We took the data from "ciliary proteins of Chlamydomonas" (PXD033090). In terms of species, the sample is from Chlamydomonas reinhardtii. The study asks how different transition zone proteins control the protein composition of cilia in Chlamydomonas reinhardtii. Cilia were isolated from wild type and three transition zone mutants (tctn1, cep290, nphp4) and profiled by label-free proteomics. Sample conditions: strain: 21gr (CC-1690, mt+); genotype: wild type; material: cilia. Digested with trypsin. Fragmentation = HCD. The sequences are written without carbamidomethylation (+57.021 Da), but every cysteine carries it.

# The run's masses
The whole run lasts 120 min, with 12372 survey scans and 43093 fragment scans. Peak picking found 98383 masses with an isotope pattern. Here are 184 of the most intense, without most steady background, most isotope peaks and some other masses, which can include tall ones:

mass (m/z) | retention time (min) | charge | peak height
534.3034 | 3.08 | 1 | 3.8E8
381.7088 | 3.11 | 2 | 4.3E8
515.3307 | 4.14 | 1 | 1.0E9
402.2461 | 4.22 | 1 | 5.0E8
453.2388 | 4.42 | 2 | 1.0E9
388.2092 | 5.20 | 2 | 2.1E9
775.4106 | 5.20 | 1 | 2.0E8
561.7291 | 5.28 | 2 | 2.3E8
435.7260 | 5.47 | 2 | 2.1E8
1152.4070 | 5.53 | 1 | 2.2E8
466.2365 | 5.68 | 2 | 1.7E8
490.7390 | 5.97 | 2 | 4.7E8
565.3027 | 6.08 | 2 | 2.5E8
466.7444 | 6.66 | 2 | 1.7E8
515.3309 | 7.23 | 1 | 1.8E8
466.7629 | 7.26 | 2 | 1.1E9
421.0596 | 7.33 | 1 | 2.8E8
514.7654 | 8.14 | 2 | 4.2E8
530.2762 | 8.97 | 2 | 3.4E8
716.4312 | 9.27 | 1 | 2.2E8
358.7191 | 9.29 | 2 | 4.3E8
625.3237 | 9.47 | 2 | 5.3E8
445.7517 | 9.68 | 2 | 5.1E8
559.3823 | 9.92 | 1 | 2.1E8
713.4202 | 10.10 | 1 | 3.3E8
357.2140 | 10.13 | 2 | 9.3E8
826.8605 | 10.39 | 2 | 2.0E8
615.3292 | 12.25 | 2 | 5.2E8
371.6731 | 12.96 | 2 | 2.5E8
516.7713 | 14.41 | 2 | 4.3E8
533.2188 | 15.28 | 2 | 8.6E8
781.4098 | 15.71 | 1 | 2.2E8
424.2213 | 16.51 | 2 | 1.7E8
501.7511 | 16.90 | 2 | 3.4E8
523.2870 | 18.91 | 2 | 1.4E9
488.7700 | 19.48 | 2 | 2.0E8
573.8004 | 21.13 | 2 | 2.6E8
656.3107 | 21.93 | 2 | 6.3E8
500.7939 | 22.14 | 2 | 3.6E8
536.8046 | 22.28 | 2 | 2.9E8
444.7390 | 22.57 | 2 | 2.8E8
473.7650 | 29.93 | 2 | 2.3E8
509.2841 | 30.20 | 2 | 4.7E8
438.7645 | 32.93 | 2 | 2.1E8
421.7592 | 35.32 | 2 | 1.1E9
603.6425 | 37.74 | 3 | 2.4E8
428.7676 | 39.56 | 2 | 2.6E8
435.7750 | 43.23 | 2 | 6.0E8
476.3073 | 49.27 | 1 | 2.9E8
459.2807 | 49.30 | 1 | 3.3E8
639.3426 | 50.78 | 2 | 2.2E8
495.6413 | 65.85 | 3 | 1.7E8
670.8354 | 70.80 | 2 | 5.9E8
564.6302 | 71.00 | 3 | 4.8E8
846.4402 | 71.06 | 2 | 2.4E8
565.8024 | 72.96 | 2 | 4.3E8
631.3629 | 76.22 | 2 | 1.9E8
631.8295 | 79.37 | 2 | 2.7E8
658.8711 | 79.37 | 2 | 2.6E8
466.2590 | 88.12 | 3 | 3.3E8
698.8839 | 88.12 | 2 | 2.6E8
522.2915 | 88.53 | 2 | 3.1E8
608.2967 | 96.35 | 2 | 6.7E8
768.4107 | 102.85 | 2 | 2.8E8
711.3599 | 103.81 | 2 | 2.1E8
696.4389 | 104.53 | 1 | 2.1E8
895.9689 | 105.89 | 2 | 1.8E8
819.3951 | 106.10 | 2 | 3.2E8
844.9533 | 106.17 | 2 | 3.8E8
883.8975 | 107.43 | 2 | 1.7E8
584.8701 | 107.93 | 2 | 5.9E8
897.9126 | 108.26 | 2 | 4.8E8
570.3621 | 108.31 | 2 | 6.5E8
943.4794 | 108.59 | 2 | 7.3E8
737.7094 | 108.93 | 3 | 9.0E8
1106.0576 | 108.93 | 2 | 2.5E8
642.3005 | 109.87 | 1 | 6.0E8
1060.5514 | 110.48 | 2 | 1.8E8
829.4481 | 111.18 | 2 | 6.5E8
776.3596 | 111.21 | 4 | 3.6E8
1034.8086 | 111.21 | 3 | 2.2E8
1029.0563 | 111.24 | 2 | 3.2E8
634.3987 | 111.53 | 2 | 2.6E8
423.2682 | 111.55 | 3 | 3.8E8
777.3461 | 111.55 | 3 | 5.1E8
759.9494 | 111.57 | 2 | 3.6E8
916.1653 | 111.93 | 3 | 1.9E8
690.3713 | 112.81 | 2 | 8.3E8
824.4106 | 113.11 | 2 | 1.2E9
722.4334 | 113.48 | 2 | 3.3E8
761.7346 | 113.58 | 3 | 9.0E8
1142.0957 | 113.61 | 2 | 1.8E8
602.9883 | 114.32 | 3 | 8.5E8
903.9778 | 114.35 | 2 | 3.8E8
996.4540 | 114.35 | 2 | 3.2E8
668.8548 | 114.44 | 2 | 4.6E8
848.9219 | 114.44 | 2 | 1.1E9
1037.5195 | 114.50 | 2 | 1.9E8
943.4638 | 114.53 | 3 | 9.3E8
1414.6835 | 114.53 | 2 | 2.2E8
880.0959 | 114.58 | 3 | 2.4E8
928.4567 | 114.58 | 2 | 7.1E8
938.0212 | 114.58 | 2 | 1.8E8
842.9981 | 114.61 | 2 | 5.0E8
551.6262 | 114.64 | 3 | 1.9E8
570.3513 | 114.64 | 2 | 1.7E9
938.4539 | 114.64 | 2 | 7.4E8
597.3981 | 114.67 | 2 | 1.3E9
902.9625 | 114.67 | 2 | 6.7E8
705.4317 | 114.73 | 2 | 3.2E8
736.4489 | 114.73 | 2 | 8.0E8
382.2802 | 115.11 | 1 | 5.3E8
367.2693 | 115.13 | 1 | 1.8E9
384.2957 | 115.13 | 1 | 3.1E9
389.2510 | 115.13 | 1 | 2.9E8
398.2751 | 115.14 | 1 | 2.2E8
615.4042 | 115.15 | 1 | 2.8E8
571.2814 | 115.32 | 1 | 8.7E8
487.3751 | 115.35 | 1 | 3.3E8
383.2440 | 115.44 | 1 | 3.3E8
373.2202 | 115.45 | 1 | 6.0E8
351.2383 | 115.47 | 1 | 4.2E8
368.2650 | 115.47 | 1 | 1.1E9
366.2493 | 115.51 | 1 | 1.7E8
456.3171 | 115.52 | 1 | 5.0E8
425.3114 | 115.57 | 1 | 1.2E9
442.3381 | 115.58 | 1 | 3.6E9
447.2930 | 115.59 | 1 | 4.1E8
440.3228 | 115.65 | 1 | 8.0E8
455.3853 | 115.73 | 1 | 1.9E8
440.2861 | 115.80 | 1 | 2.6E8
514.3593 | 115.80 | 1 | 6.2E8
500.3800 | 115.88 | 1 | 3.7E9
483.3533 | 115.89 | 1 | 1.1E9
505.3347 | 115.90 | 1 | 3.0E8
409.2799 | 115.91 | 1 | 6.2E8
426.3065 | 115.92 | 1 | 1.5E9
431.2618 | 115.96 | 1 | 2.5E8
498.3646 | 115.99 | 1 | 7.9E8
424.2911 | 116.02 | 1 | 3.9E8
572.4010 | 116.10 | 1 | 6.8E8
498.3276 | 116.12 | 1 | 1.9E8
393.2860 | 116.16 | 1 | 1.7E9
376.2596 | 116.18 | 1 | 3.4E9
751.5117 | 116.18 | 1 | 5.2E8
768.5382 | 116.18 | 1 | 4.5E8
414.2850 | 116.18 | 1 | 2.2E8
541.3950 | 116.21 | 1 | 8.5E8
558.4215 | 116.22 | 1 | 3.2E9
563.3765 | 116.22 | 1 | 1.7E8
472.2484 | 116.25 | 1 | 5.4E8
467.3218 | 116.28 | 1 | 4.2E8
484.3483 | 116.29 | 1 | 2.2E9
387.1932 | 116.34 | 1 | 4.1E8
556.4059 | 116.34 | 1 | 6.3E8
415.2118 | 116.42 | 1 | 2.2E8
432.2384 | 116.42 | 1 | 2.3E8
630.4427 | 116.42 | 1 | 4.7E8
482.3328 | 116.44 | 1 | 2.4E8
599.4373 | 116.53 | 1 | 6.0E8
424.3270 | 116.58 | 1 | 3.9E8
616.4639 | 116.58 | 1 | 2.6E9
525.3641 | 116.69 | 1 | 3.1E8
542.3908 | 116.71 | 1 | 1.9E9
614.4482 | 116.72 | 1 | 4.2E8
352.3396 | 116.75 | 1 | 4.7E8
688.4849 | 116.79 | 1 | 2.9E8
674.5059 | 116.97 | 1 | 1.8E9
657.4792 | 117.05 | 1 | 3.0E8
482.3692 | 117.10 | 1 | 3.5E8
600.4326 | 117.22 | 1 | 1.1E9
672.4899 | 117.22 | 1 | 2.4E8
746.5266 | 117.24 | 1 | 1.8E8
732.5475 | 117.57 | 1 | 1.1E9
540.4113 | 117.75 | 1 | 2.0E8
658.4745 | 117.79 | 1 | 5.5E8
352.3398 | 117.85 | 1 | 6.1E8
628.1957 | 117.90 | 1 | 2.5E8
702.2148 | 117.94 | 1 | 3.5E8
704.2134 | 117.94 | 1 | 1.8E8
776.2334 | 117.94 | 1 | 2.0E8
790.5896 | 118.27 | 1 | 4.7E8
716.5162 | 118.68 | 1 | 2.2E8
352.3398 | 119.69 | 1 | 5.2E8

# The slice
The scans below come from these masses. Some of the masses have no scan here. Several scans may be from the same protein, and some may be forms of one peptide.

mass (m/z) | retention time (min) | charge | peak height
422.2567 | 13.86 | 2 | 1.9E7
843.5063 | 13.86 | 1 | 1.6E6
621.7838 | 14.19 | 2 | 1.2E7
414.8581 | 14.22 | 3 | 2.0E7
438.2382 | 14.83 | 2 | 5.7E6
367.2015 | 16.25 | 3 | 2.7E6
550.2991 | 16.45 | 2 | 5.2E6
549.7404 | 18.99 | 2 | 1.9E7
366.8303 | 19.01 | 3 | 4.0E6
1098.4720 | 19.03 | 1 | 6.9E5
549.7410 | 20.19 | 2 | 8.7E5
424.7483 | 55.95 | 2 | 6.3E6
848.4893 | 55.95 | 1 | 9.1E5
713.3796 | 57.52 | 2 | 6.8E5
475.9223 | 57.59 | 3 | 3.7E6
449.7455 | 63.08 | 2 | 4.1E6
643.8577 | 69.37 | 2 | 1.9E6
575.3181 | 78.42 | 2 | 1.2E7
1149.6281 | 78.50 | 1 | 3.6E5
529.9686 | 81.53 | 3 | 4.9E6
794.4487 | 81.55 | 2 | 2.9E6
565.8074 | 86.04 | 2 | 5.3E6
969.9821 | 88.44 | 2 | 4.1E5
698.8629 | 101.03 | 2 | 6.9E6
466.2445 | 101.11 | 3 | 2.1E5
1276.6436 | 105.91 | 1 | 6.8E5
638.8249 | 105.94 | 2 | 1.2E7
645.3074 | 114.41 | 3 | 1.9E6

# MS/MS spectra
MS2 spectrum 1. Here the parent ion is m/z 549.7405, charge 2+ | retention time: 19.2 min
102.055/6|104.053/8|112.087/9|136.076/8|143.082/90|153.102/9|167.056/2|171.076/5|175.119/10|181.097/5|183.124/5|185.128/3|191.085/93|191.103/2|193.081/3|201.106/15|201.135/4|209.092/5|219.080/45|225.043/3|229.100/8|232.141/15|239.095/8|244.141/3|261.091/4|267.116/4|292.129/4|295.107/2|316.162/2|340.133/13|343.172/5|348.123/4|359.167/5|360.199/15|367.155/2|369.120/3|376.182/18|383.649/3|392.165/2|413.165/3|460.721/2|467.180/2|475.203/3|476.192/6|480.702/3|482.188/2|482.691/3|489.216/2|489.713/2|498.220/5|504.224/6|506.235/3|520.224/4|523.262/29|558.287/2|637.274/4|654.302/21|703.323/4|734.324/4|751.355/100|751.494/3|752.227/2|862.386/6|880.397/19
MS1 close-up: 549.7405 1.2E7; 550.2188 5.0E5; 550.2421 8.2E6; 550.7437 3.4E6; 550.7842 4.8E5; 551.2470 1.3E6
First choice: SMEPMYQGR (prob. 0.99)
Protein: Dynein gamma chain, flagellar outer arm (ODA2, Q39575)
Fragment annotation: imm. E 102.055 | imm. M 104.053 | imm. R-NH3 112.087 | imm. Y 136.076 | y1 175.119 | a2 191.085 | PM-CO internal 201.106 | b2 219.080 | PM internal 229.100 | y2 232.141 | ME internal 261.091 | YQ internal 292.129 | y3-NH3 343.172 | b3 348.123 | y3 360.199 | y6++ 376.182 | PMY internal 392.165 | y4-NH3 506.235 | PMYQ internal 520.224 | y4 523.262 | y5-NH3 637.274 | y5 654.302 | y6-NH3 734.324 | y6 751.355 | y7-H2O 862.386 | y7 880.397

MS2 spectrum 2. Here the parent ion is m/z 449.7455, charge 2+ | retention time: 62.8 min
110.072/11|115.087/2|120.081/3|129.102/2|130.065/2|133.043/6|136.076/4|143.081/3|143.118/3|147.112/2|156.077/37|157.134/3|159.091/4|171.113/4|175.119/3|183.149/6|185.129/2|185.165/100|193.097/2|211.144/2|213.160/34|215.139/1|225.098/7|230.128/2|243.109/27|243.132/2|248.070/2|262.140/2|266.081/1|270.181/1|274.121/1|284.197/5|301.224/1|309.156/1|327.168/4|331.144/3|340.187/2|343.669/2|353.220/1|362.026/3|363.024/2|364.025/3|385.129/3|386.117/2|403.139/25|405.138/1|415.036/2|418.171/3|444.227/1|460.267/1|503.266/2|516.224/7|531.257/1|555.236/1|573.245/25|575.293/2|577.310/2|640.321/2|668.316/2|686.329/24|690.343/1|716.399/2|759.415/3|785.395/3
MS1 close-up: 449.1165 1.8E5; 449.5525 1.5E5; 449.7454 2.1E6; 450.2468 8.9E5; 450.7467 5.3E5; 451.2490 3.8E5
First choice: LVLGICSH (prob. 0.99)
Protein: Dynein gamma chain, flagellar outer arm (ODA2, Q39575)
Fragment annotation: imm. H 110.072 | imm. C(cam) 133.043 | LG-CO internal 143.118 | y1 156.077 | LG internal 171.113 | a2 185.165 | b2 213.160 | y2-H2O 225.098 | y2 243.109 | CS internal 248.070 | VLG internal 270.181 | IC internal 274.121 | LGI internal 284.197 | GIC internal 331.144 | y6++ 343.669 | y3-H2O 385.129 | y3 403.139 | LGIC internal 444.227 | y4 516.224 | y5-H2O 555.236 | y5 573.245 | y6-H2O 668.316 | y6 686.329 | y7 785.395

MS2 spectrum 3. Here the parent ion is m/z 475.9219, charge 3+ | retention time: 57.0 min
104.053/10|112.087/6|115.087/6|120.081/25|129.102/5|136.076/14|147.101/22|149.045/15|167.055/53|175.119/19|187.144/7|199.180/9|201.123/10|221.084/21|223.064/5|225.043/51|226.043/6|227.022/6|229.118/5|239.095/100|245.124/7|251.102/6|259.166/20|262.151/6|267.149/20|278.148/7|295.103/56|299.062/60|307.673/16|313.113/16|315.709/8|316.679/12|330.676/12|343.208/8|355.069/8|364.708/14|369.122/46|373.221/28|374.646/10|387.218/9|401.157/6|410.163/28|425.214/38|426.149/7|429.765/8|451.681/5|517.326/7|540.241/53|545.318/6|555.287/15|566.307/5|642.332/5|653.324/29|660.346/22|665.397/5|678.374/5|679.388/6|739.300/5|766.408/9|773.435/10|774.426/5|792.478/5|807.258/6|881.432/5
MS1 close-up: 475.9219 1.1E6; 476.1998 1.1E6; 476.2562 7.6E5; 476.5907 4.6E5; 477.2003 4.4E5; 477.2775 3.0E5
First choice: RKPYDLLDYSR (prob. 0.99)
Protein: Dynein gamma chain, flagellar outer arm (ODA2, Q39575)
Fragment annotation: imm. R-NH3 112.087 | imm. Y 136.076 | y1 175.119 | y2-NH3 245.124 | y2 262.151 | b5++ 330.676 | b6++ 387.218 | y3 425.214 | a4 517.326 | y4 540.241 | b4 545.318 | b5-H2O 642.332 | y5 653.324 | b5 660.346 | y6 766.408 | b6 773.435 | y7 881.432

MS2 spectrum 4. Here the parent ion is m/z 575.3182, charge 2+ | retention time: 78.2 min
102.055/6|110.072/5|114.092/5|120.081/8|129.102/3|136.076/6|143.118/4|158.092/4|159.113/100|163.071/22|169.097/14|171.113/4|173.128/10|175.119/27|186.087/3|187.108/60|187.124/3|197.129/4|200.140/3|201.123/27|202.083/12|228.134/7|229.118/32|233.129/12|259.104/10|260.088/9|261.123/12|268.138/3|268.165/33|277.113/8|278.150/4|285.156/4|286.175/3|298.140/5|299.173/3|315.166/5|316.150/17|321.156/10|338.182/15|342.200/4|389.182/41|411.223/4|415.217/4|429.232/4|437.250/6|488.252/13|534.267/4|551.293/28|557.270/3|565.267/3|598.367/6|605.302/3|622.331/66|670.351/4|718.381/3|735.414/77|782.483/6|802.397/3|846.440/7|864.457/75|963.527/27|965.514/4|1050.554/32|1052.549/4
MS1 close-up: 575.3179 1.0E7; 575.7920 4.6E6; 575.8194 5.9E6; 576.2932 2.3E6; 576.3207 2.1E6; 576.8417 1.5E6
First choice: VSVELANVYR (prob. 0.99)
Protein: Dynein gamma chain, flagellar outer arm (ODA2, Q39575)
Fragment annotation: imm. E 102.055 | imm. Y 136.076 | y1-NH3 158.092 | a2 159.113 | b2-H2O 169.097 | y1 175.119 | AN internal 186.087 | b2 187.108 | VE-CO internal 201.123 | VE internal 229.118 | b3-H2O 268.165 | ANV internal 285.156 | b3 286.175 | SVE-H2O internal 298.140 | LAN internal 299.173 | SVE internal 316.150 | y2-NH3 321.156 | y2 338.182 | VEL internal 342.200 | b4 415.217 | SVEL internal 429.232 | y3 437.250 | y4-NH3 534.267 | y4 551.293 | y5-NH3 605.302 | y5 622.331 | y6-NH3 718.381 | y6 735.414 | y7-H2O 846.440 | y7 864.457 | y8 963.527 | y9 1050.554

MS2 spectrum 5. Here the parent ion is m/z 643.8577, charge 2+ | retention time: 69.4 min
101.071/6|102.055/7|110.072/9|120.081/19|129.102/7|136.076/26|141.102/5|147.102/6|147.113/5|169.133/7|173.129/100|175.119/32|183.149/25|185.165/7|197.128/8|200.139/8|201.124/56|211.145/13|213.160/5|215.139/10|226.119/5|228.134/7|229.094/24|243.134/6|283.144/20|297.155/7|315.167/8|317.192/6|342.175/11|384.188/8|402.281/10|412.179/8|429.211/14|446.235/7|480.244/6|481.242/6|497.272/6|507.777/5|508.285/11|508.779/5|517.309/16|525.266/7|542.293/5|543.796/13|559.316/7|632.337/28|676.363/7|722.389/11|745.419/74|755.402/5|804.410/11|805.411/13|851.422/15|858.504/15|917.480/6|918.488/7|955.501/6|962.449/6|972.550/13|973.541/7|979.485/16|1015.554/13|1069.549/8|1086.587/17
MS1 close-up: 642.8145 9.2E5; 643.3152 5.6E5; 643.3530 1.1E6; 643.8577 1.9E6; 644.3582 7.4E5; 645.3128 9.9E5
First choice: SLNNIIDDVKR (prob. 0.99)
Protein: Dynein gamma chain, flagellar outer arm (ODA2, Q39575)
Fragment annotation: a2 173.129 | y1 175.119 | LN-CO internal 200.139 | b2 201.124 | LN internal 228.134 | NN internal 229.094 | b3-H2O 297.155 | b3 315.167 | LNN internal 342.175 | y3 402.281 | b4-NH3 412.179 | b4 429.211 | y4 517.309 | b5-NH3 525.266 | b5 542.293 | y9++ 543.796 | y5 632.337 | y6 745.419 | y7 858.504 | y8 972.550 | y9 1086.587

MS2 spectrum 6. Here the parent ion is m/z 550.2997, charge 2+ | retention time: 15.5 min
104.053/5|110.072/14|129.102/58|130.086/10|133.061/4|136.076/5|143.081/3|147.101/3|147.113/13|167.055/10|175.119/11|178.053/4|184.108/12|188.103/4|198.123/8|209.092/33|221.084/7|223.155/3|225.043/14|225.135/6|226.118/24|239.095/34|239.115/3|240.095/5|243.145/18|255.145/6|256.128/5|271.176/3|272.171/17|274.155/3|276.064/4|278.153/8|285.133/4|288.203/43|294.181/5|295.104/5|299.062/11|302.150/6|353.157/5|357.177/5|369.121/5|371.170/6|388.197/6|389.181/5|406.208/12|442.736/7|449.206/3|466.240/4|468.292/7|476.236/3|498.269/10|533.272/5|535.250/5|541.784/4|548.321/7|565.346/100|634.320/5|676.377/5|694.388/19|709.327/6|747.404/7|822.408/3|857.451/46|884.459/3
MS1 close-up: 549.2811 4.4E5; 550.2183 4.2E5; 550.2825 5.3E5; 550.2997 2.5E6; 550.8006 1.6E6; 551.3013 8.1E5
First choice: NKYEPPVPR (prob. 0.99)
Protein: Dynein gamma chain, flagellar outer arm (ODA2, Q39575)
Fragment annotation: imm. Y 136.076 | y1 175.119 | b2-H2O 225.135 | b2-NH3 226.118 | b2 243.145 | y2-NH3 255.145 | y2 272.171 | PPV internal 294.181 | b3-H2O 388.197 | b3-NH3 389.181 | b3 406.208 | y4 468.292 | b4 535.250 | precursor-NH3++ 541.784 | y5-NH3 548.321 | y5 565.346 | y6-H2O 676.377 | y6 694.388 | y7 857.451

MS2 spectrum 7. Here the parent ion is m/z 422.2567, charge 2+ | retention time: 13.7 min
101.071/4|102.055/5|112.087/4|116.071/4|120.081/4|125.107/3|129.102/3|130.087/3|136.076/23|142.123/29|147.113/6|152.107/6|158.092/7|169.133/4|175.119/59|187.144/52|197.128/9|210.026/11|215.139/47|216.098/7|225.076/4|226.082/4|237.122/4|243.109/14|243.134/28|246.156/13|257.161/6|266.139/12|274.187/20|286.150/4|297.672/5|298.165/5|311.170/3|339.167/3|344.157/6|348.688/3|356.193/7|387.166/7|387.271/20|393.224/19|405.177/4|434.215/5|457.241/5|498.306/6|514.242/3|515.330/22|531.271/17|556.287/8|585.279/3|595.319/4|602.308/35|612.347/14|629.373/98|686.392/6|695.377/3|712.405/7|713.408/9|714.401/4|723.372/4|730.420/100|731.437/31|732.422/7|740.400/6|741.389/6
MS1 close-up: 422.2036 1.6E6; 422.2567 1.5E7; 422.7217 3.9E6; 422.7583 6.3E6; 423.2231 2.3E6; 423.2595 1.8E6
First choice: ITNQLVR (prob. 0.99)
Protein: Dynein gamma chain, flagellar outer arm (ODA2, Q39575)
Fragment annotation: imm. Q 101.071 | imm. R-NH3 112.087 | y1-NH3 158.092 | y1 175.119 | a2 187.144 | b2-H2O 197.128 | b2 215.139 | TN internal 216.098 | NQ internal 243.109 | y2-NH3 257.161 | y2 274.187 | b3-H2O 311.170 | TNQ internal 344.157 | NQL internal 356.193 | y3 387.271 | b4 457.241 | y4-NH3 498.306 | y4 515.330 | y5-NH3 612.347 | y5 629.373 | y6-H2O 712.405 | y6 730.420

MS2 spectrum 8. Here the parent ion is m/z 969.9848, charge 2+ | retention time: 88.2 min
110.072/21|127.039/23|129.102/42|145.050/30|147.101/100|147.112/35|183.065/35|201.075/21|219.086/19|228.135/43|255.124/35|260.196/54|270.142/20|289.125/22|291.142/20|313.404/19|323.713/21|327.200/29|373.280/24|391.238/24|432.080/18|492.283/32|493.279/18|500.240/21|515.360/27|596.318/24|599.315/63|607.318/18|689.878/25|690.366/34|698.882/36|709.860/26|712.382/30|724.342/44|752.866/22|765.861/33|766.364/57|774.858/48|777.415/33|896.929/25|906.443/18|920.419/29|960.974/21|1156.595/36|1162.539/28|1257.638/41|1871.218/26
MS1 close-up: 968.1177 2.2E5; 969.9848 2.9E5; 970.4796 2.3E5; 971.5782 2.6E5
First choice: SSLEQHTHIEGLDTMLK (prob. 0.99)
Protein: Dynein gamma chain, flagellar outer arm (ODA2, Q39575)
Fragment annotation: imm. H 110.072 | y1-H2O 129.102 | y1 147.112 | y2 260.196 | b3-H2O 270.142 | y3 391.238 | y4 492.283 | y5 607.318 | b13++ 724.342 | b14-H2O++ 765.861 | b14-NH3++ 766.364 | b14++ 774.858 | y7 777.415 | b16++ 896.929 | y8 906.443 | b8 920.419 | precursor-H2O++ 960.974 | y10 1156.595 | b10 1162.539 | y11 1257.638

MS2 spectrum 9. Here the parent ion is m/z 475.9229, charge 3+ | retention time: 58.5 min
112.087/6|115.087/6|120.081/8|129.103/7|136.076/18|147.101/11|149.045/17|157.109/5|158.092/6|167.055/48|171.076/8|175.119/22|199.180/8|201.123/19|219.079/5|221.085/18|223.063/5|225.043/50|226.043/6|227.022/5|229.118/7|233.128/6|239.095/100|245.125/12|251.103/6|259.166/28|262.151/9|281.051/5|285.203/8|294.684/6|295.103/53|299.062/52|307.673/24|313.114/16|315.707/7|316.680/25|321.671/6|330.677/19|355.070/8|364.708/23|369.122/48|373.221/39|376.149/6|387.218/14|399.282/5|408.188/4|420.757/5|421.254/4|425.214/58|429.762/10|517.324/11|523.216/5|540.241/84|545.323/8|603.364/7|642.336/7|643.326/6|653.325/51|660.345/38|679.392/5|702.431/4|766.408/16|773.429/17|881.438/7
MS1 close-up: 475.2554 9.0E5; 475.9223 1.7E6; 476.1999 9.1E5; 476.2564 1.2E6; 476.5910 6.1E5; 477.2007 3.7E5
The same precursor as scan 3, but 2 min later. Recurring here: that scan's b6++, y1, y2, y3, y4, y5, y6 and y7.
First choice: RKPYDLLDYSR (prob. 0.99)
Protein: Dynein gamma chain, flagellar outer arm (ODA2, Q39575)
Fragment annotation: imm. R-NH3 112.087 | imm. Y 136.076 | y1-H2O 157.109 | y1-NH3 158.092 | y1 175.119 | y2-NH3 245.125 | y2 262.151 | b2 285.203 | b5-H2O++ 321.671 | b5++ 330.677 | PYD internal 376.149 | b6++ 387.218 | y3-NH3 408.188 | y3 425.214 | a4 517.324 | y4-NH3 523.216 | y4 540.241 | b4 545.323 | b5-H2O 642.336 | y5 653.325 | b5 660.345 | y6 766.408 | b6 773.429 | y7 881.438

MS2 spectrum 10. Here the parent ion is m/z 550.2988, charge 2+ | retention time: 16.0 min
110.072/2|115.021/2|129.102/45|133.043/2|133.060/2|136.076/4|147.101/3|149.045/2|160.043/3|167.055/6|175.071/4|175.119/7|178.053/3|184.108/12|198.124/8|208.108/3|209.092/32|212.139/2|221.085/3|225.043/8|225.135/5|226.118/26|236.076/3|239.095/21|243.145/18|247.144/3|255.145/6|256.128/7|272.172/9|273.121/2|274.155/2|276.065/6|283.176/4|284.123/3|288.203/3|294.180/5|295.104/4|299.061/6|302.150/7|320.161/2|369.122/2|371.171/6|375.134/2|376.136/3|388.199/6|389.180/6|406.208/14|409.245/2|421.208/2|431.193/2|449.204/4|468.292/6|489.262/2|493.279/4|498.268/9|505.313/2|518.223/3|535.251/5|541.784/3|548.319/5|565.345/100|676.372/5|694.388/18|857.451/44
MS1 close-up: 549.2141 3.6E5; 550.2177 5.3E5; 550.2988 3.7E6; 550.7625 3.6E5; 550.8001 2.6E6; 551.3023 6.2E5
The same precursor as scan 6. Shared peaks include that scan's b3, b4, y1, y2, y4, y5, y6 and y7.
First choice: NKYEPPVPR (prob. 0.99)
Protein: Dynein gamma chain, flagellar outer arm (ODA2, Q39575)
Fragment annotation: imm. Y 136.076 | y1 175.119 | b2-H2O 225.135 | b2-NH3 226.118 | b2 243.145 | y2-NH3 255.145 | y2 272.172 | y5++ 283.176 | PPV internal 294.180 | b3-H2O 388.199 | b3-NH3 389.180 | b3 406.208 | KYE internal 421.208 | y4 468.292 | y8++ 493.279 | b4-NH3 518.223 | b4 535.251 | precursor-NH3++ 541.784 | y5-NH3 548.319 | y5 565.345 | y6-H2O 676.372 | y6 694.388 | y7 857.451

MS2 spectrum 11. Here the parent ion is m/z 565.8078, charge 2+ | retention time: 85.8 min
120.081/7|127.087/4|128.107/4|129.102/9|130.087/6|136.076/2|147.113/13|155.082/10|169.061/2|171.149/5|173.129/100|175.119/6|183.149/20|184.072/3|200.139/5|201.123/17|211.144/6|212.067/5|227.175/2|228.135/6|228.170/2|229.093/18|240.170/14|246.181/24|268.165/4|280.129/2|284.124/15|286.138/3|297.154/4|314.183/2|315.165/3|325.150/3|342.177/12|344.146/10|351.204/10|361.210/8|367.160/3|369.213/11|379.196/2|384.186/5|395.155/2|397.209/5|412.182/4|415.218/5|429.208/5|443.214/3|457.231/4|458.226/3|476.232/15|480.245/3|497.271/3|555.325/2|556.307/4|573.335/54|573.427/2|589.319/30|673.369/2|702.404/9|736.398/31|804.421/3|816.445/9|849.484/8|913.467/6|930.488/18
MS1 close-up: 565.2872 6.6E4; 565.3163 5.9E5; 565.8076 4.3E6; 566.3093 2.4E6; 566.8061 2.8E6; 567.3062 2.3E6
Relative to scan 5, the neutral mass is about 156.10 Da lighter. The peaks in common include scan 5's b2, b3 and b4. Shifted by that mass: that scan's y3 to 246.181 (y2 here), y4 to 361.210 (y3 here), y5 to 476.232 (y4 here), y6 to 589.319 (y5 here), y7 to 702.404 (y6 here).
First choice: SLNNIIDDVK (prob. 0.99)
Protein: Dynein gamma chain, flagellar outer arm (ODA2, Q39575)
Fragment annotation: y1-H2O 129.102 | y1-NH3 130.087 | y1 147.113 | a2 173.129 | LN-CO internal 200.139 | b2 201.123 | II internal 227.175 | LN internal 228.135 | y2-H2O 228.170 | NN internal 229.093 | y2 246.181 | b3-H2O 297.154 | b3 315.165 | LNN internal 342.177 | IDD internal 344.146 | y3 361.210 | b4-NH3 412.182 | b4 429.208 | IDDV internal 443.214 | y8-NH3++ 457.231 | y4-H2O 458.226 | y4 476.232 | y5 589.319 | y6 702.404 | y7 816.445 | y8-NH3 913.467 | y8 930.488

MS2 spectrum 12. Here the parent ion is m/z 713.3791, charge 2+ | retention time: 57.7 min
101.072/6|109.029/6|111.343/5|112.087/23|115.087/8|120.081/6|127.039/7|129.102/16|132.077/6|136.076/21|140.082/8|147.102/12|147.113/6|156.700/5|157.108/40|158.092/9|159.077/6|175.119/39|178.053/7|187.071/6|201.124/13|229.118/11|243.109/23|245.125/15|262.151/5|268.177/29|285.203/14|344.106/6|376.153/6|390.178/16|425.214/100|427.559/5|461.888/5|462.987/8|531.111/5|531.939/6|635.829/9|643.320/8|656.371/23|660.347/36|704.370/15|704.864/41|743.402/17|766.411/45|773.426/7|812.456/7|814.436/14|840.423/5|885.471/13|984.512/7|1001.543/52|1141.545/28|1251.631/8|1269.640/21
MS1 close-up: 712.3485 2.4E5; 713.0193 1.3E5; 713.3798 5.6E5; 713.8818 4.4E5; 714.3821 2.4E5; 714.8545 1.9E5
The same neutral mass as scan 3, in a different charge state. The peaks in common include scan 3's b5, b6, y1, y2, y3 and y6.
First choice: RKPYDLLDYSR (prob. 0.99)
Protein: Dynein gamma chain, flagellar outer arm (ODA2, Q39575)
Fragment annotation: imm. R-NH3 112.087 | imm. Y 136.076 | y1-H2O 157.108 | y1-NH3 158.092 | y1 175.119 | DL-CO internal 201.124 | DL internal 229.118 | y2-NH3 245.125 | y2 262.151 | b2-NH3 268.177 | b2 285.203 | PYD internal 376.153 | y3 425.214 | b5-NH3 643.320 | b5 660.347 | precursor-H2O++ 704.370 | precursor-NH3++ 704.864 | y6 766.411 | b6 773.426 | b8-NH3 984.512 | b8 1001.543 | y9 1141.545 | b10 1251.631 | y10 1269.640

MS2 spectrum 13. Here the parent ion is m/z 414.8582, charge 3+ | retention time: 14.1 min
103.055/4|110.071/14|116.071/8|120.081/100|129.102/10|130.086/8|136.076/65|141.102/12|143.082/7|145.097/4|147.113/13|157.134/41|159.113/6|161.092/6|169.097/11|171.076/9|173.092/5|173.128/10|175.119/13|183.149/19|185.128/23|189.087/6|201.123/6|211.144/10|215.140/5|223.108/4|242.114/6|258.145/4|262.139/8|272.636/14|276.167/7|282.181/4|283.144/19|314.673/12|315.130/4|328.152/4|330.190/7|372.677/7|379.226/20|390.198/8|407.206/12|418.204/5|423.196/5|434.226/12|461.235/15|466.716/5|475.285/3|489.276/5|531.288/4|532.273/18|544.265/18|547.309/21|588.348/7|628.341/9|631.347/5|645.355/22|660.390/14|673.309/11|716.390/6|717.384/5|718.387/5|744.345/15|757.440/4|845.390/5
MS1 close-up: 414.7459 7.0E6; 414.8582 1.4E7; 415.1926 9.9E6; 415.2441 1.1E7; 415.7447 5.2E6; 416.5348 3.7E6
First choice: FYSTAEHMTR (prob. 0.99)
Protein: Dynein gamma chain, flagellar outer arm (ODA2, Q39575)
Fragment annotation: imm. H 110.071 | imm. F 120.081 | imm. Y 136.076 | TA-CO internal 145.097 | ST-CO internal 161.092 | ST-H2O internal 171.076 | TA internal 173.092 | y1 175.119 | ST internal 189.087 | y4++ 272.636 | y2 276.167 | a2 283.144 | y5-H2O++ 328.152 | y6++ 372.677 | y3 407.206 | y7++ 423.196 | y8++ 466.716 | y4 544.265 | y5 673.309 | y6 744.345 | y7 845.390

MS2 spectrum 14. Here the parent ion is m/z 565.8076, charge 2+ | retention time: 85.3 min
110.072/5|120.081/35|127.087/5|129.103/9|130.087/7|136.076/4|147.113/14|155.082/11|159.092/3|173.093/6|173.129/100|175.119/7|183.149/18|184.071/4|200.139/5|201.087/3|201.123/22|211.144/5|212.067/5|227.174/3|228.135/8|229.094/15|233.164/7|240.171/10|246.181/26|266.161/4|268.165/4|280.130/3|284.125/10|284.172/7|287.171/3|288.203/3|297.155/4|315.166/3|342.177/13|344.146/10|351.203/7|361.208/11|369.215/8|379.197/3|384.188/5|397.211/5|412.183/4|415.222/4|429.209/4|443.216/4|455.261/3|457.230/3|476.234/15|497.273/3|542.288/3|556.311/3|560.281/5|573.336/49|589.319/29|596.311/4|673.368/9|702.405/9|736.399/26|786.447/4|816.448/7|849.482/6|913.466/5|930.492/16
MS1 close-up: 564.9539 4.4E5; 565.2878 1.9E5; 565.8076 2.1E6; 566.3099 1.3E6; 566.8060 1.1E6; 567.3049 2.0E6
The same precursor as scan 11. The peaks in common include scan 11's y1, y2, y3, y4, y5, y6, y7 and y8.
First choice: SLNNIIDDVK (prob. 0.99)
Protein: Dynein gamma chain, flagellar outer arm (ODA2, Q39575)
Fragment annotation: y1-H2O 129.103 | y1-NH3 130.087 | y1 147.113 | a2 173.129 | LN-CO internal 200.139 | b2 201.123 | II internal 227.174 | LN internal 228.135 | NN internal 229.094 | y2 246.181 | a3 287.171 | b3-H2O 297.155 | b3 315.166 | LNN internal 342.177 | IDD internal 344.146 | y3 361.208 | b4-NH3 412.183 | b4 429.209 | IDDV internal 443.216 | LNNI internal 455.261 | y8-NH3++ 457.230 | y4 476.234 | b5 542.288 | y5 589.319 | y6 702.405 | y7 816.448 | y8-NH3 913.466 | y8 930.492

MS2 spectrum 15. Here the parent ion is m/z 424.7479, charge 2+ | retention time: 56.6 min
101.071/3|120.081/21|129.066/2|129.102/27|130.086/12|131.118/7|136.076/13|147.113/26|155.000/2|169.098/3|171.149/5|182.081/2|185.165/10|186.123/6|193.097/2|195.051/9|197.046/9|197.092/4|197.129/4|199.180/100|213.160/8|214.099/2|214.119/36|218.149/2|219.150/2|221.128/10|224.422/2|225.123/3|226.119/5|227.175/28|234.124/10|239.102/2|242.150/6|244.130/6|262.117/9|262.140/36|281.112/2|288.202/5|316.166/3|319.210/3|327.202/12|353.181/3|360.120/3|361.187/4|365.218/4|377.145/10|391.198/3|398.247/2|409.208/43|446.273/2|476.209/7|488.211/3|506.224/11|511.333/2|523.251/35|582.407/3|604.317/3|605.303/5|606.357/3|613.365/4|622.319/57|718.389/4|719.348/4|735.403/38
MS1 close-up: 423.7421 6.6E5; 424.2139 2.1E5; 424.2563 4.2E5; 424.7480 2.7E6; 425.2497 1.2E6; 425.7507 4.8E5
First choice: ILVNFDK (prob. 0.99)
Protein: Dynein gamma chain, flagellar outer arm (ODA2, Q39575)
Fragment annotation: imm. F 120.081 | y1-H2O 129.102 | y1-NH3 130.086 | y1 147.113 | LV-CO internal 185.165 | VN-CO internal 186.123 | a2 199.180 | LV internal 213.160 | VN internal 214.119 | b2 227.175 | NF-CO internal 234.124 | y2-H2O 244.130 | NF internal 262.117 | y2 262.140 | LVN internal 327.202 | VNF internal 361.187 | NFD internal 377.145 | y3-H2O 391.198 | y3 409.208 | y4-NH3 506.224 | y4 523.251 | y5 622.319 | y6 735.403

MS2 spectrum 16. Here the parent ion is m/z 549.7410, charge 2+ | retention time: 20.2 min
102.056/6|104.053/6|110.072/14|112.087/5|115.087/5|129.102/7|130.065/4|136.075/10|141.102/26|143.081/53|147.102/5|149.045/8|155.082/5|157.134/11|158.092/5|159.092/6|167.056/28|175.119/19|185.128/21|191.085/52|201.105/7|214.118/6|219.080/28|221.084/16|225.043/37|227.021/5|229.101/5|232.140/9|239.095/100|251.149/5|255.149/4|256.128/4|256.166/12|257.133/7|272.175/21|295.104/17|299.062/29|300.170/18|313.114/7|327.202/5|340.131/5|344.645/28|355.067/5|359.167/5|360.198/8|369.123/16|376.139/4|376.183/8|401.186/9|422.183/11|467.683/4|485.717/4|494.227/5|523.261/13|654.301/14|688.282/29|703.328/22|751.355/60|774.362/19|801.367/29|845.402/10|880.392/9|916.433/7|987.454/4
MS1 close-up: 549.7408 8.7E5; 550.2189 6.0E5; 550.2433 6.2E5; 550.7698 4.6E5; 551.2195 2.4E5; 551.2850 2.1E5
Same precursor as scan 1. Shared peaks include that scan's y1, y2, y3, y4, y5, y6, y6++ and y7.
First choice: SMEPMYQGR (prob. 0.99)
Protein: Dynein gamma chain, flagellar outer arm (ODA2, Q39575)
Fragment annotation: imm. E 102.056 | imm. M 104.053 | imm. R-NH3 112.087 | imm. Y 136.075 | y1-NH3 158.092 | y1 175.119 | a2 191.085 | b2 219.080 | y2 232.140 | y3 360.198 | y6++ 376.183 | y4 523.261 | y5 654.301 | y6 751.355 | y7 880.392

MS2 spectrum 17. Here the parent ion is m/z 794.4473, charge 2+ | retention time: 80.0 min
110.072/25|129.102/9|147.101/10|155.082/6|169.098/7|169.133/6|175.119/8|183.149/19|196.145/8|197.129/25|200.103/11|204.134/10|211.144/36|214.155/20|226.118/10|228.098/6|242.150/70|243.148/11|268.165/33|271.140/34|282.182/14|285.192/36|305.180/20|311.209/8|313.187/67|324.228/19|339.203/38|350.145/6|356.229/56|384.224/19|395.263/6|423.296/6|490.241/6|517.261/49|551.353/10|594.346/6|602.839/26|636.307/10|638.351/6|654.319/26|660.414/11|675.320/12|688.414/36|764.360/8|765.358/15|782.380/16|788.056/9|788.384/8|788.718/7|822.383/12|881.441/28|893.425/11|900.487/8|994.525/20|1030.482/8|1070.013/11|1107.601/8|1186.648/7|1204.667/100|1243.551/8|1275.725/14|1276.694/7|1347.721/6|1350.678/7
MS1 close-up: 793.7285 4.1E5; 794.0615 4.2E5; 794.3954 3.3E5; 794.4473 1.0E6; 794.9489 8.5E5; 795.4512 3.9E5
First choice: AGLAAPLLVQHPDTGK (prob. 0.99)
Protein: Dynein gamma chain, flagellar outer arm (ODA2, Q39575)
Fragment annotation: imm. H 110.072 | y1-H2O 129.102 | AP internal 169.098 | PL-CO internal 183.149 | y2 204.134 | PL internal 211.144 | a3 214.155 | b3 242.150 | APL internal 282.182 | a4 285.192 | y3 305.180 | b4 313.187 | PLL internal 324.228 | HPD internal 350.145 | a5 356.229 | b5 384.224 | APLL internal 395.263 | PLLV internal 423.296 | y5 517.261 | PLLVQ internal 551.353 | y11++ 602.839 | y6-H2O 636.307 | y12++ 638.351 | y6 654.319 | PLLVQH internal 688.414 | y7-H2O 764.360 | y7-NH3 765.358 | y7 782.380 | y8 881.441 | y9 994.525 | y11-H2O 1186.648 | y11 1204.667

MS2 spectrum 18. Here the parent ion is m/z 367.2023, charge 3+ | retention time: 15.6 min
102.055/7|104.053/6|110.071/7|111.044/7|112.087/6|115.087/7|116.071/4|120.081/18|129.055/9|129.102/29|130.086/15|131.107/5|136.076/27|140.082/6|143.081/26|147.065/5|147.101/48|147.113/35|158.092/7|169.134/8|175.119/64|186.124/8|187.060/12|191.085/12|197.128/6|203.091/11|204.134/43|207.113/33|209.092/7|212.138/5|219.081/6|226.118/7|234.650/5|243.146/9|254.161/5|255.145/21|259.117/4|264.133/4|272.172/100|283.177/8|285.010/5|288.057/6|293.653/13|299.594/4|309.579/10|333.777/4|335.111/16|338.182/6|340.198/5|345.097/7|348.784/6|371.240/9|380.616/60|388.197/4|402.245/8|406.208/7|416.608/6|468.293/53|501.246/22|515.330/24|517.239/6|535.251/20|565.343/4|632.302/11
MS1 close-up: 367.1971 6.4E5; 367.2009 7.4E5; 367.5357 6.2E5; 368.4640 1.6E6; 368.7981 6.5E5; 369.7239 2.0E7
Same neutral mass as scan 6, in a different charge state and at about the same time. Shared peaks include scan 6's b2, b3, b4, y1, y2, y4 and y5.
First choice: NKYEPPVPR (prob. 0.99)
Protein: Dynein gamma chain, flagellar outer arm (ODA2, Q39575)
Fragment annotation: imm. E 102.055 | imm. R-NH3 112.087 | imm. Y 136.076 | y1-NH3 158.092 | y1 175.119 | y3++ 186.124 | b2-NH3 226.118 | y4++ 234.650 | b2 243.146 | y2-H2O 254.161 | y2-NH3 255.145 | y2 272.172 | y5++ 283.177 | y3 371.240 | b3-H2O 388.197 | b3 406.208 | y4 468.293 | b4-H2O 517.239 | b4 535.251 | y5 565.343 | b5 632.302

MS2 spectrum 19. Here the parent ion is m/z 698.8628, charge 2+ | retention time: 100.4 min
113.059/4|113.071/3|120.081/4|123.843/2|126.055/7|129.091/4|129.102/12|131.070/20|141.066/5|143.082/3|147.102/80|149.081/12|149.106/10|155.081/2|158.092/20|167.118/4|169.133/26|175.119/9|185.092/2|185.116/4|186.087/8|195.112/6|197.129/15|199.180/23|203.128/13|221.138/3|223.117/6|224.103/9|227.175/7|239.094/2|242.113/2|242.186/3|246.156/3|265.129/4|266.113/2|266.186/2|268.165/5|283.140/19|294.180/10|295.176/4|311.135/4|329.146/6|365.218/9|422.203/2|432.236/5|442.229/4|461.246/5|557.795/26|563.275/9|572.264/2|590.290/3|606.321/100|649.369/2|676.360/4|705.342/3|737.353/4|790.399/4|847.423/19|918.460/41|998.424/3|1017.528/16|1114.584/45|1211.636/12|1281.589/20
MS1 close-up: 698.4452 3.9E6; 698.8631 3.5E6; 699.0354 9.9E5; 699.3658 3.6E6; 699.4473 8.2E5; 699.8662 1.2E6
First choice: NAPPVAGNIMWAR (prob. 0.99)
Protein: Dynein gamma chain, flagellar outer arm (ODA2, Q39575)
Fragment annotation: a2 158.092 | PP-CO internal 167.118 | PV-CO internal 169.133 | y1 175.119 | b2 186.087 | PP internal 195.112 | PV internal 197.129 | y2 246.156 | b3-H2O 265.129 | b3-NH3 266.113 | PVA internal 268.165 | b3 283.140 | PPV internal 294.180 | APPV internal 365.218 | y3 432.236 | b5-H2O 461.246 | y10++ 557.795 | y4 563.275 | b7-NH3 590.290 | y11++ 606.321 | y5 676.360 | y6 790.399 | y7 847.423 | y8 918.460 | y9 1017.528 | y10 1114.584 | y11 1211.636

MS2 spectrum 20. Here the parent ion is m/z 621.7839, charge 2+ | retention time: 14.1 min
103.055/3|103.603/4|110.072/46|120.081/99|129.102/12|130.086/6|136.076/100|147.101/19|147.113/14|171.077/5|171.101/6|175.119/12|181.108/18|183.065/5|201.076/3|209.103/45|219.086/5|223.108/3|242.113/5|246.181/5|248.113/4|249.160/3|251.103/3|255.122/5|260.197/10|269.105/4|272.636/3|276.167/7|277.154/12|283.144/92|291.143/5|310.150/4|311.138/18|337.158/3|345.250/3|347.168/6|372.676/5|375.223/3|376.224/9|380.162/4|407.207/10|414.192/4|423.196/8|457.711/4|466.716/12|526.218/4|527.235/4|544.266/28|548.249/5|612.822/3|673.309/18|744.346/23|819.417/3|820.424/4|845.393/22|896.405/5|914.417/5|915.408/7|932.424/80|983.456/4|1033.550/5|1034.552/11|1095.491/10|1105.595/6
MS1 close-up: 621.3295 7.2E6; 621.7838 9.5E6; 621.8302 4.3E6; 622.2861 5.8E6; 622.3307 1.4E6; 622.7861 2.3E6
Same neutral mass as scan 13, at another charge and at about the same time. Recurring here: that scan's y3, y4, y5, y6, y6++, y7, y7++ and y8++.
First choice: FYSTAEHMTR (prob. 0.99)
Protein: Dynein gamma chain, flagellar outer arm (ODA2, Q39575)
Fragment annotation: imm. H 110.072 | imm. F 120.081 | imm. Y 136.076 | y1 175.119 | YS-CO internal 223.108 | YS internal 251.103 | HM internal 269.105 | y2 276.167 | a2 283.144 | b2 311.138 | y5++ 337.158 | y6++ 372.676 | b3-H2O 380.162 | y3 407.207 | y7-H2O++ 414.192 | y7++ 423.196 | y8-H2O++ 457.711 | y8++ 466.716 | y4-NH3 527.235 | y4 544.266 | y9++ 548.249 | y5 673.309 | y6 744.346 | y7 845.393 | y8-H2O 914.417 | y8 932.424 | y9 1095.491
Probable co-eluting peptide: HATLSATNADLK (2+, m/z 621.33): y1 147.113 | b2 209.103 | y2 260.197 | b3 310.150 | y3 375.223 | y8 819.417 | y10 1033.550

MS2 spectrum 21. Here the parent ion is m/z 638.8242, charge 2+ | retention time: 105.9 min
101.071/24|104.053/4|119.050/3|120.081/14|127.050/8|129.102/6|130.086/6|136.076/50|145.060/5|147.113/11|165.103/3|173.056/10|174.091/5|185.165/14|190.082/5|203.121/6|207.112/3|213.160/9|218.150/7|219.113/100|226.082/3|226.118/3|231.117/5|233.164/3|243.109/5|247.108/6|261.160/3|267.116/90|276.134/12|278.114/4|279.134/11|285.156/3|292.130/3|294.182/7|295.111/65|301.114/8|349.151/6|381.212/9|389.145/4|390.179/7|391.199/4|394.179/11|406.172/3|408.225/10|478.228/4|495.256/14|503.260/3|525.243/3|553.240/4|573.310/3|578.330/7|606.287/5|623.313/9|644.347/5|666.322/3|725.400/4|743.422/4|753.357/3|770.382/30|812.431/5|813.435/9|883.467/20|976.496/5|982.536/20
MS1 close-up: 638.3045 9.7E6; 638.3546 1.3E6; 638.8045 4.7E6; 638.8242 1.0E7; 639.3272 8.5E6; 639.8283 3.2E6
First choice: YMVIFQNYAK (prob. 0.99)
Protein: Dynein gamma chain, flagellar outer arm (ODA2, Q39575)
Fragment annotation: imm. Q 101.071 | imm. M 104.053 | imm. F 120.081 | y1-H2O 129.102 | y1-NH3 130.086 | imm. Y 136.076 | y1 147.113 | VI-CO internal 185.165 | MV-CO internal 203.121 | VI internal 213.160 | y2 218.150 | MV internal 231.117 | IF-CO internal 233.164 | QN internal 243.109 | IF internal 261.160 | a2 267.116 | FQ internal 276.134 | NY internal 278.114 | b2 295.111 | NYA internal 349.151 | y3 381.212 | FQN internal 390.179 | b3 394.179 | QNY internal 406.172 | y4-NH3 478.228 | y4 495.256 | IFQN internal 503.260 | FQNY internal 553.240 | y5-NH3 606.287 | y5 623.313 | y6-NH3 753.357 | y6 770.382 | y7 883.467 | y8 982.536
Probable co-eluting peptide: GDQYSFGINFK (2+, m/z 638.30): b2 173.056 | y2 294.182 | b3 301.114 | y3 408.225 | y5 578.330 | y6 725.400 | y7 812.431

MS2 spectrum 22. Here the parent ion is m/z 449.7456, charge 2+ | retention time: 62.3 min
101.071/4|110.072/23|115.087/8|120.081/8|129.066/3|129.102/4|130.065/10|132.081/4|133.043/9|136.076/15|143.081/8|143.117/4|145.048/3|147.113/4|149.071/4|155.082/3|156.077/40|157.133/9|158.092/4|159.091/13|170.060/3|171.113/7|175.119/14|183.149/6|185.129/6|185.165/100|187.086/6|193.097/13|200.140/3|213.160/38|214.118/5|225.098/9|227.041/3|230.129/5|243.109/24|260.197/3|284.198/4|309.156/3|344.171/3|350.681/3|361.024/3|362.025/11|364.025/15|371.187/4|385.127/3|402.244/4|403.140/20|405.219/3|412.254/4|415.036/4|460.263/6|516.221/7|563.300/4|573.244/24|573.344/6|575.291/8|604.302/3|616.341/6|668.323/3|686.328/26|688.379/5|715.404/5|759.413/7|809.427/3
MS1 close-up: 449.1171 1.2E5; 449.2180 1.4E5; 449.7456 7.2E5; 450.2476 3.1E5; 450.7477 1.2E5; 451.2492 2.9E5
Same precursor as scan 2. The peaks in common include scan 2's b2, y1, y2, y3, y4, y5 and y6.
First choice: LVLGICSH (prob. 0.99)
Protein: Dynein gamma chain, flagellar outer arm (ODA2, Q39575)
Fragment annotation: imm. H 110.072 | imm. C(cam) 133.043 | LG-CO internal 143.117 | y1 156.077 | LG internal 171.113 | a2 185.165 | b2 213.160 | y2-H2O 225.098 | y2 243.109 | LGI internal 284.198 | y3-H2O 385.127 | y3 403.140 | y4 516.221 | y5 573.244 | y6-H2O 668.323 | y6 686.328

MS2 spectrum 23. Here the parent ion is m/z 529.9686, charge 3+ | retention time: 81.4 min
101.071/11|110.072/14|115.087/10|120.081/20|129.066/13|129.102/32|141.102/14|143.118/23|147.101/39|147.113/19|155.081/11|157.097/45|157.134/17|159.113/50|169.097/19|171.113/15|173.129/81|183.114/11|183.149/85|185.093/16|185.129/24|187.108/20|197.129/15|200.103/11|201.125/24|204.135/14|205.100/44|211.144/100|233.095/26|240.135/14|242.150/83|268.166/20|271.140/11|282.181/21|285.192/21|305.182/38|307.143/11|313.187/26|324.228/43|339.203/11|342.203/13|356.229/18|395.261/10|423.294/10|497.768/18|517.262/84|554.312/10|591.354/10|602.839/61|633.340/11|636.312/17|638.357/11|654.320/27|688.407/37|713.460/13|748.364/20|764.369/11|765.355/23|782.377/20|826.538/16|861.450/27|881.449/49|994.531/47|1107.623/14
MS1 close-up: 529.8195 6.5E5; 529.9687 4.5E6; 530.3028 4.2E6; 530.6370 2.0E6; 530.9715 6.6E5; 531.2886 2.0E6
The same neutral mass as scan 17, in a different charge state. Shared peaks include that scan's y3, y5, y6, y7, y8, y9, y11++ and y12++.
First choice: AGLAAPLLVQHPDTGK (prob. 0.99)
Protein: Dynein gamma chain, flagellar outer arm (ODA2, Q39575)
Fragment annotation: a2 101.071 | imm. H 110.072 | b2 129.066 | y1-H2O 129.102 | y1 147.113 | y2-NH3 187.108 | y2 204.135 | AAP internal 240.135 | b3 242.150 | APL internal 282.181 | a4 285.192 | y3 305.182 | b4 313.187 | PLL internal 324.228 | PLLV internal 423.294 | y9++ 497.768 | y5 517.262 | y10++ 554.312 | y11++ 602.839 | y6-H2O 636.312 | y12++ 638.357 | y6 654.320 | y7-H2O 764.369 | y7-NH3 765.355 | y7 782.377 | y8 881.449 | y9 994.531 | y10 1107.623

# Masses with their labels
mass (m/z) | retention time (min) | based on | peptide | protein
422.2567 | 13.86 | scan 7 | ITNQLVR | ODA2
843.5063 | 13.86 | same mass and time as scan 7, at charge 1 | ITNQLVR | ODA2
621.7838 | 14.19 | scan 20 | FYSTAEHMTR | ODA2
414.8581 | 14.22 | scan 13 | FYSTAEHMTR | ODA2
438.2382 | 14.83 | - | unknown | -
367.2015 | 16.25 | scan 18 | NKYEPPVPR | ODA2
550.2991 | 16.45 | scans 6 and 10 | NKYEPPVPR | ODA2
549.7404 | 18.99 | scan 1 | SMEPMYQGR | ODA2
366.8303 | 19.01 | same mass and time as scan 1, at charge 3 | SMEPMYQGR | ODA2
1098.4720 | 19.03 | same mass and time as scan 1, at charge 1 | SMEPMYQGR | ODA2
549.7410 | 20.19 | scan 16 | SMEPMYQGR | ODA2
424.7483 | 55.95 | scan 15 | ILVNFDK | ODA2
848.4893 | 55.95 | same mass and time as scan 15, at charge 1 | ILVNFDK | ODA2
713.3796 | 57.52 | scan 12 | RKPYDLLDYSR | ODA2
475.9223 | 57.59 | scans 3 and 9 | RKPYDLLDYSR | ODA2
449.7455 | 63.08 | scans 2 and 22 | LVLGICSH | ODA2
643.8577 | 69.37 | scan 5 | SLNNIIDDVKR | ODA2
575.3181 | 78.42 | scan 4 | VSVELANVYR | ODA2
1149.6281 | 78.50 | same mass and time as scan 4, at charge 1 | VSVELANVYR | ODA2
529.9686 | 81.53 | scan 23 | AGLAAPLLVQHPDTGK | ODA2
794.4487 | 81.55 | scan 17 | AGLAAPLLVQHPDTGK | ODA2
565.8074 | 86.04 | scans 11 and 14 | SLNNIIDDVK | ODA2
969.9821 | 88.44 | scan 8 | SSLEQHTHIEGLDTMLK | ODA2
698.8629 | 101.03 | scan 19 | NAPPVAGNIMWAR | ODA2
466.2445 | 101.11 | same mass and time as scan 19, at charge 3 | NAPPVAGNIMWAR | ODA2
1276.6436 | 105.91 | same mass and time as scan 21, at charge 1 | YMVIFQNYAK | ODA2
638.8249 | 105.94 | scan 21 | YMVIFQNYAK | ODA2
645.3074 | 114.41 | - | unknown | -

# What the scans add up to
- Scans 1, 2, 3, 4, 5, 6, 7, 8, 9, 10, 11, 12, 13, 14, 15, 16, 17, 18, 19, 20, 21, 22 and 23: 14 peptides of Dynein gamma chain, flagellar outer arm (ODA2, Q39575). These scans cover residues 260-267, 303-311, 335-344, 349-355, 381-390, 441-478, 540-549, 561-582 and 640-662 of its 4485 residues.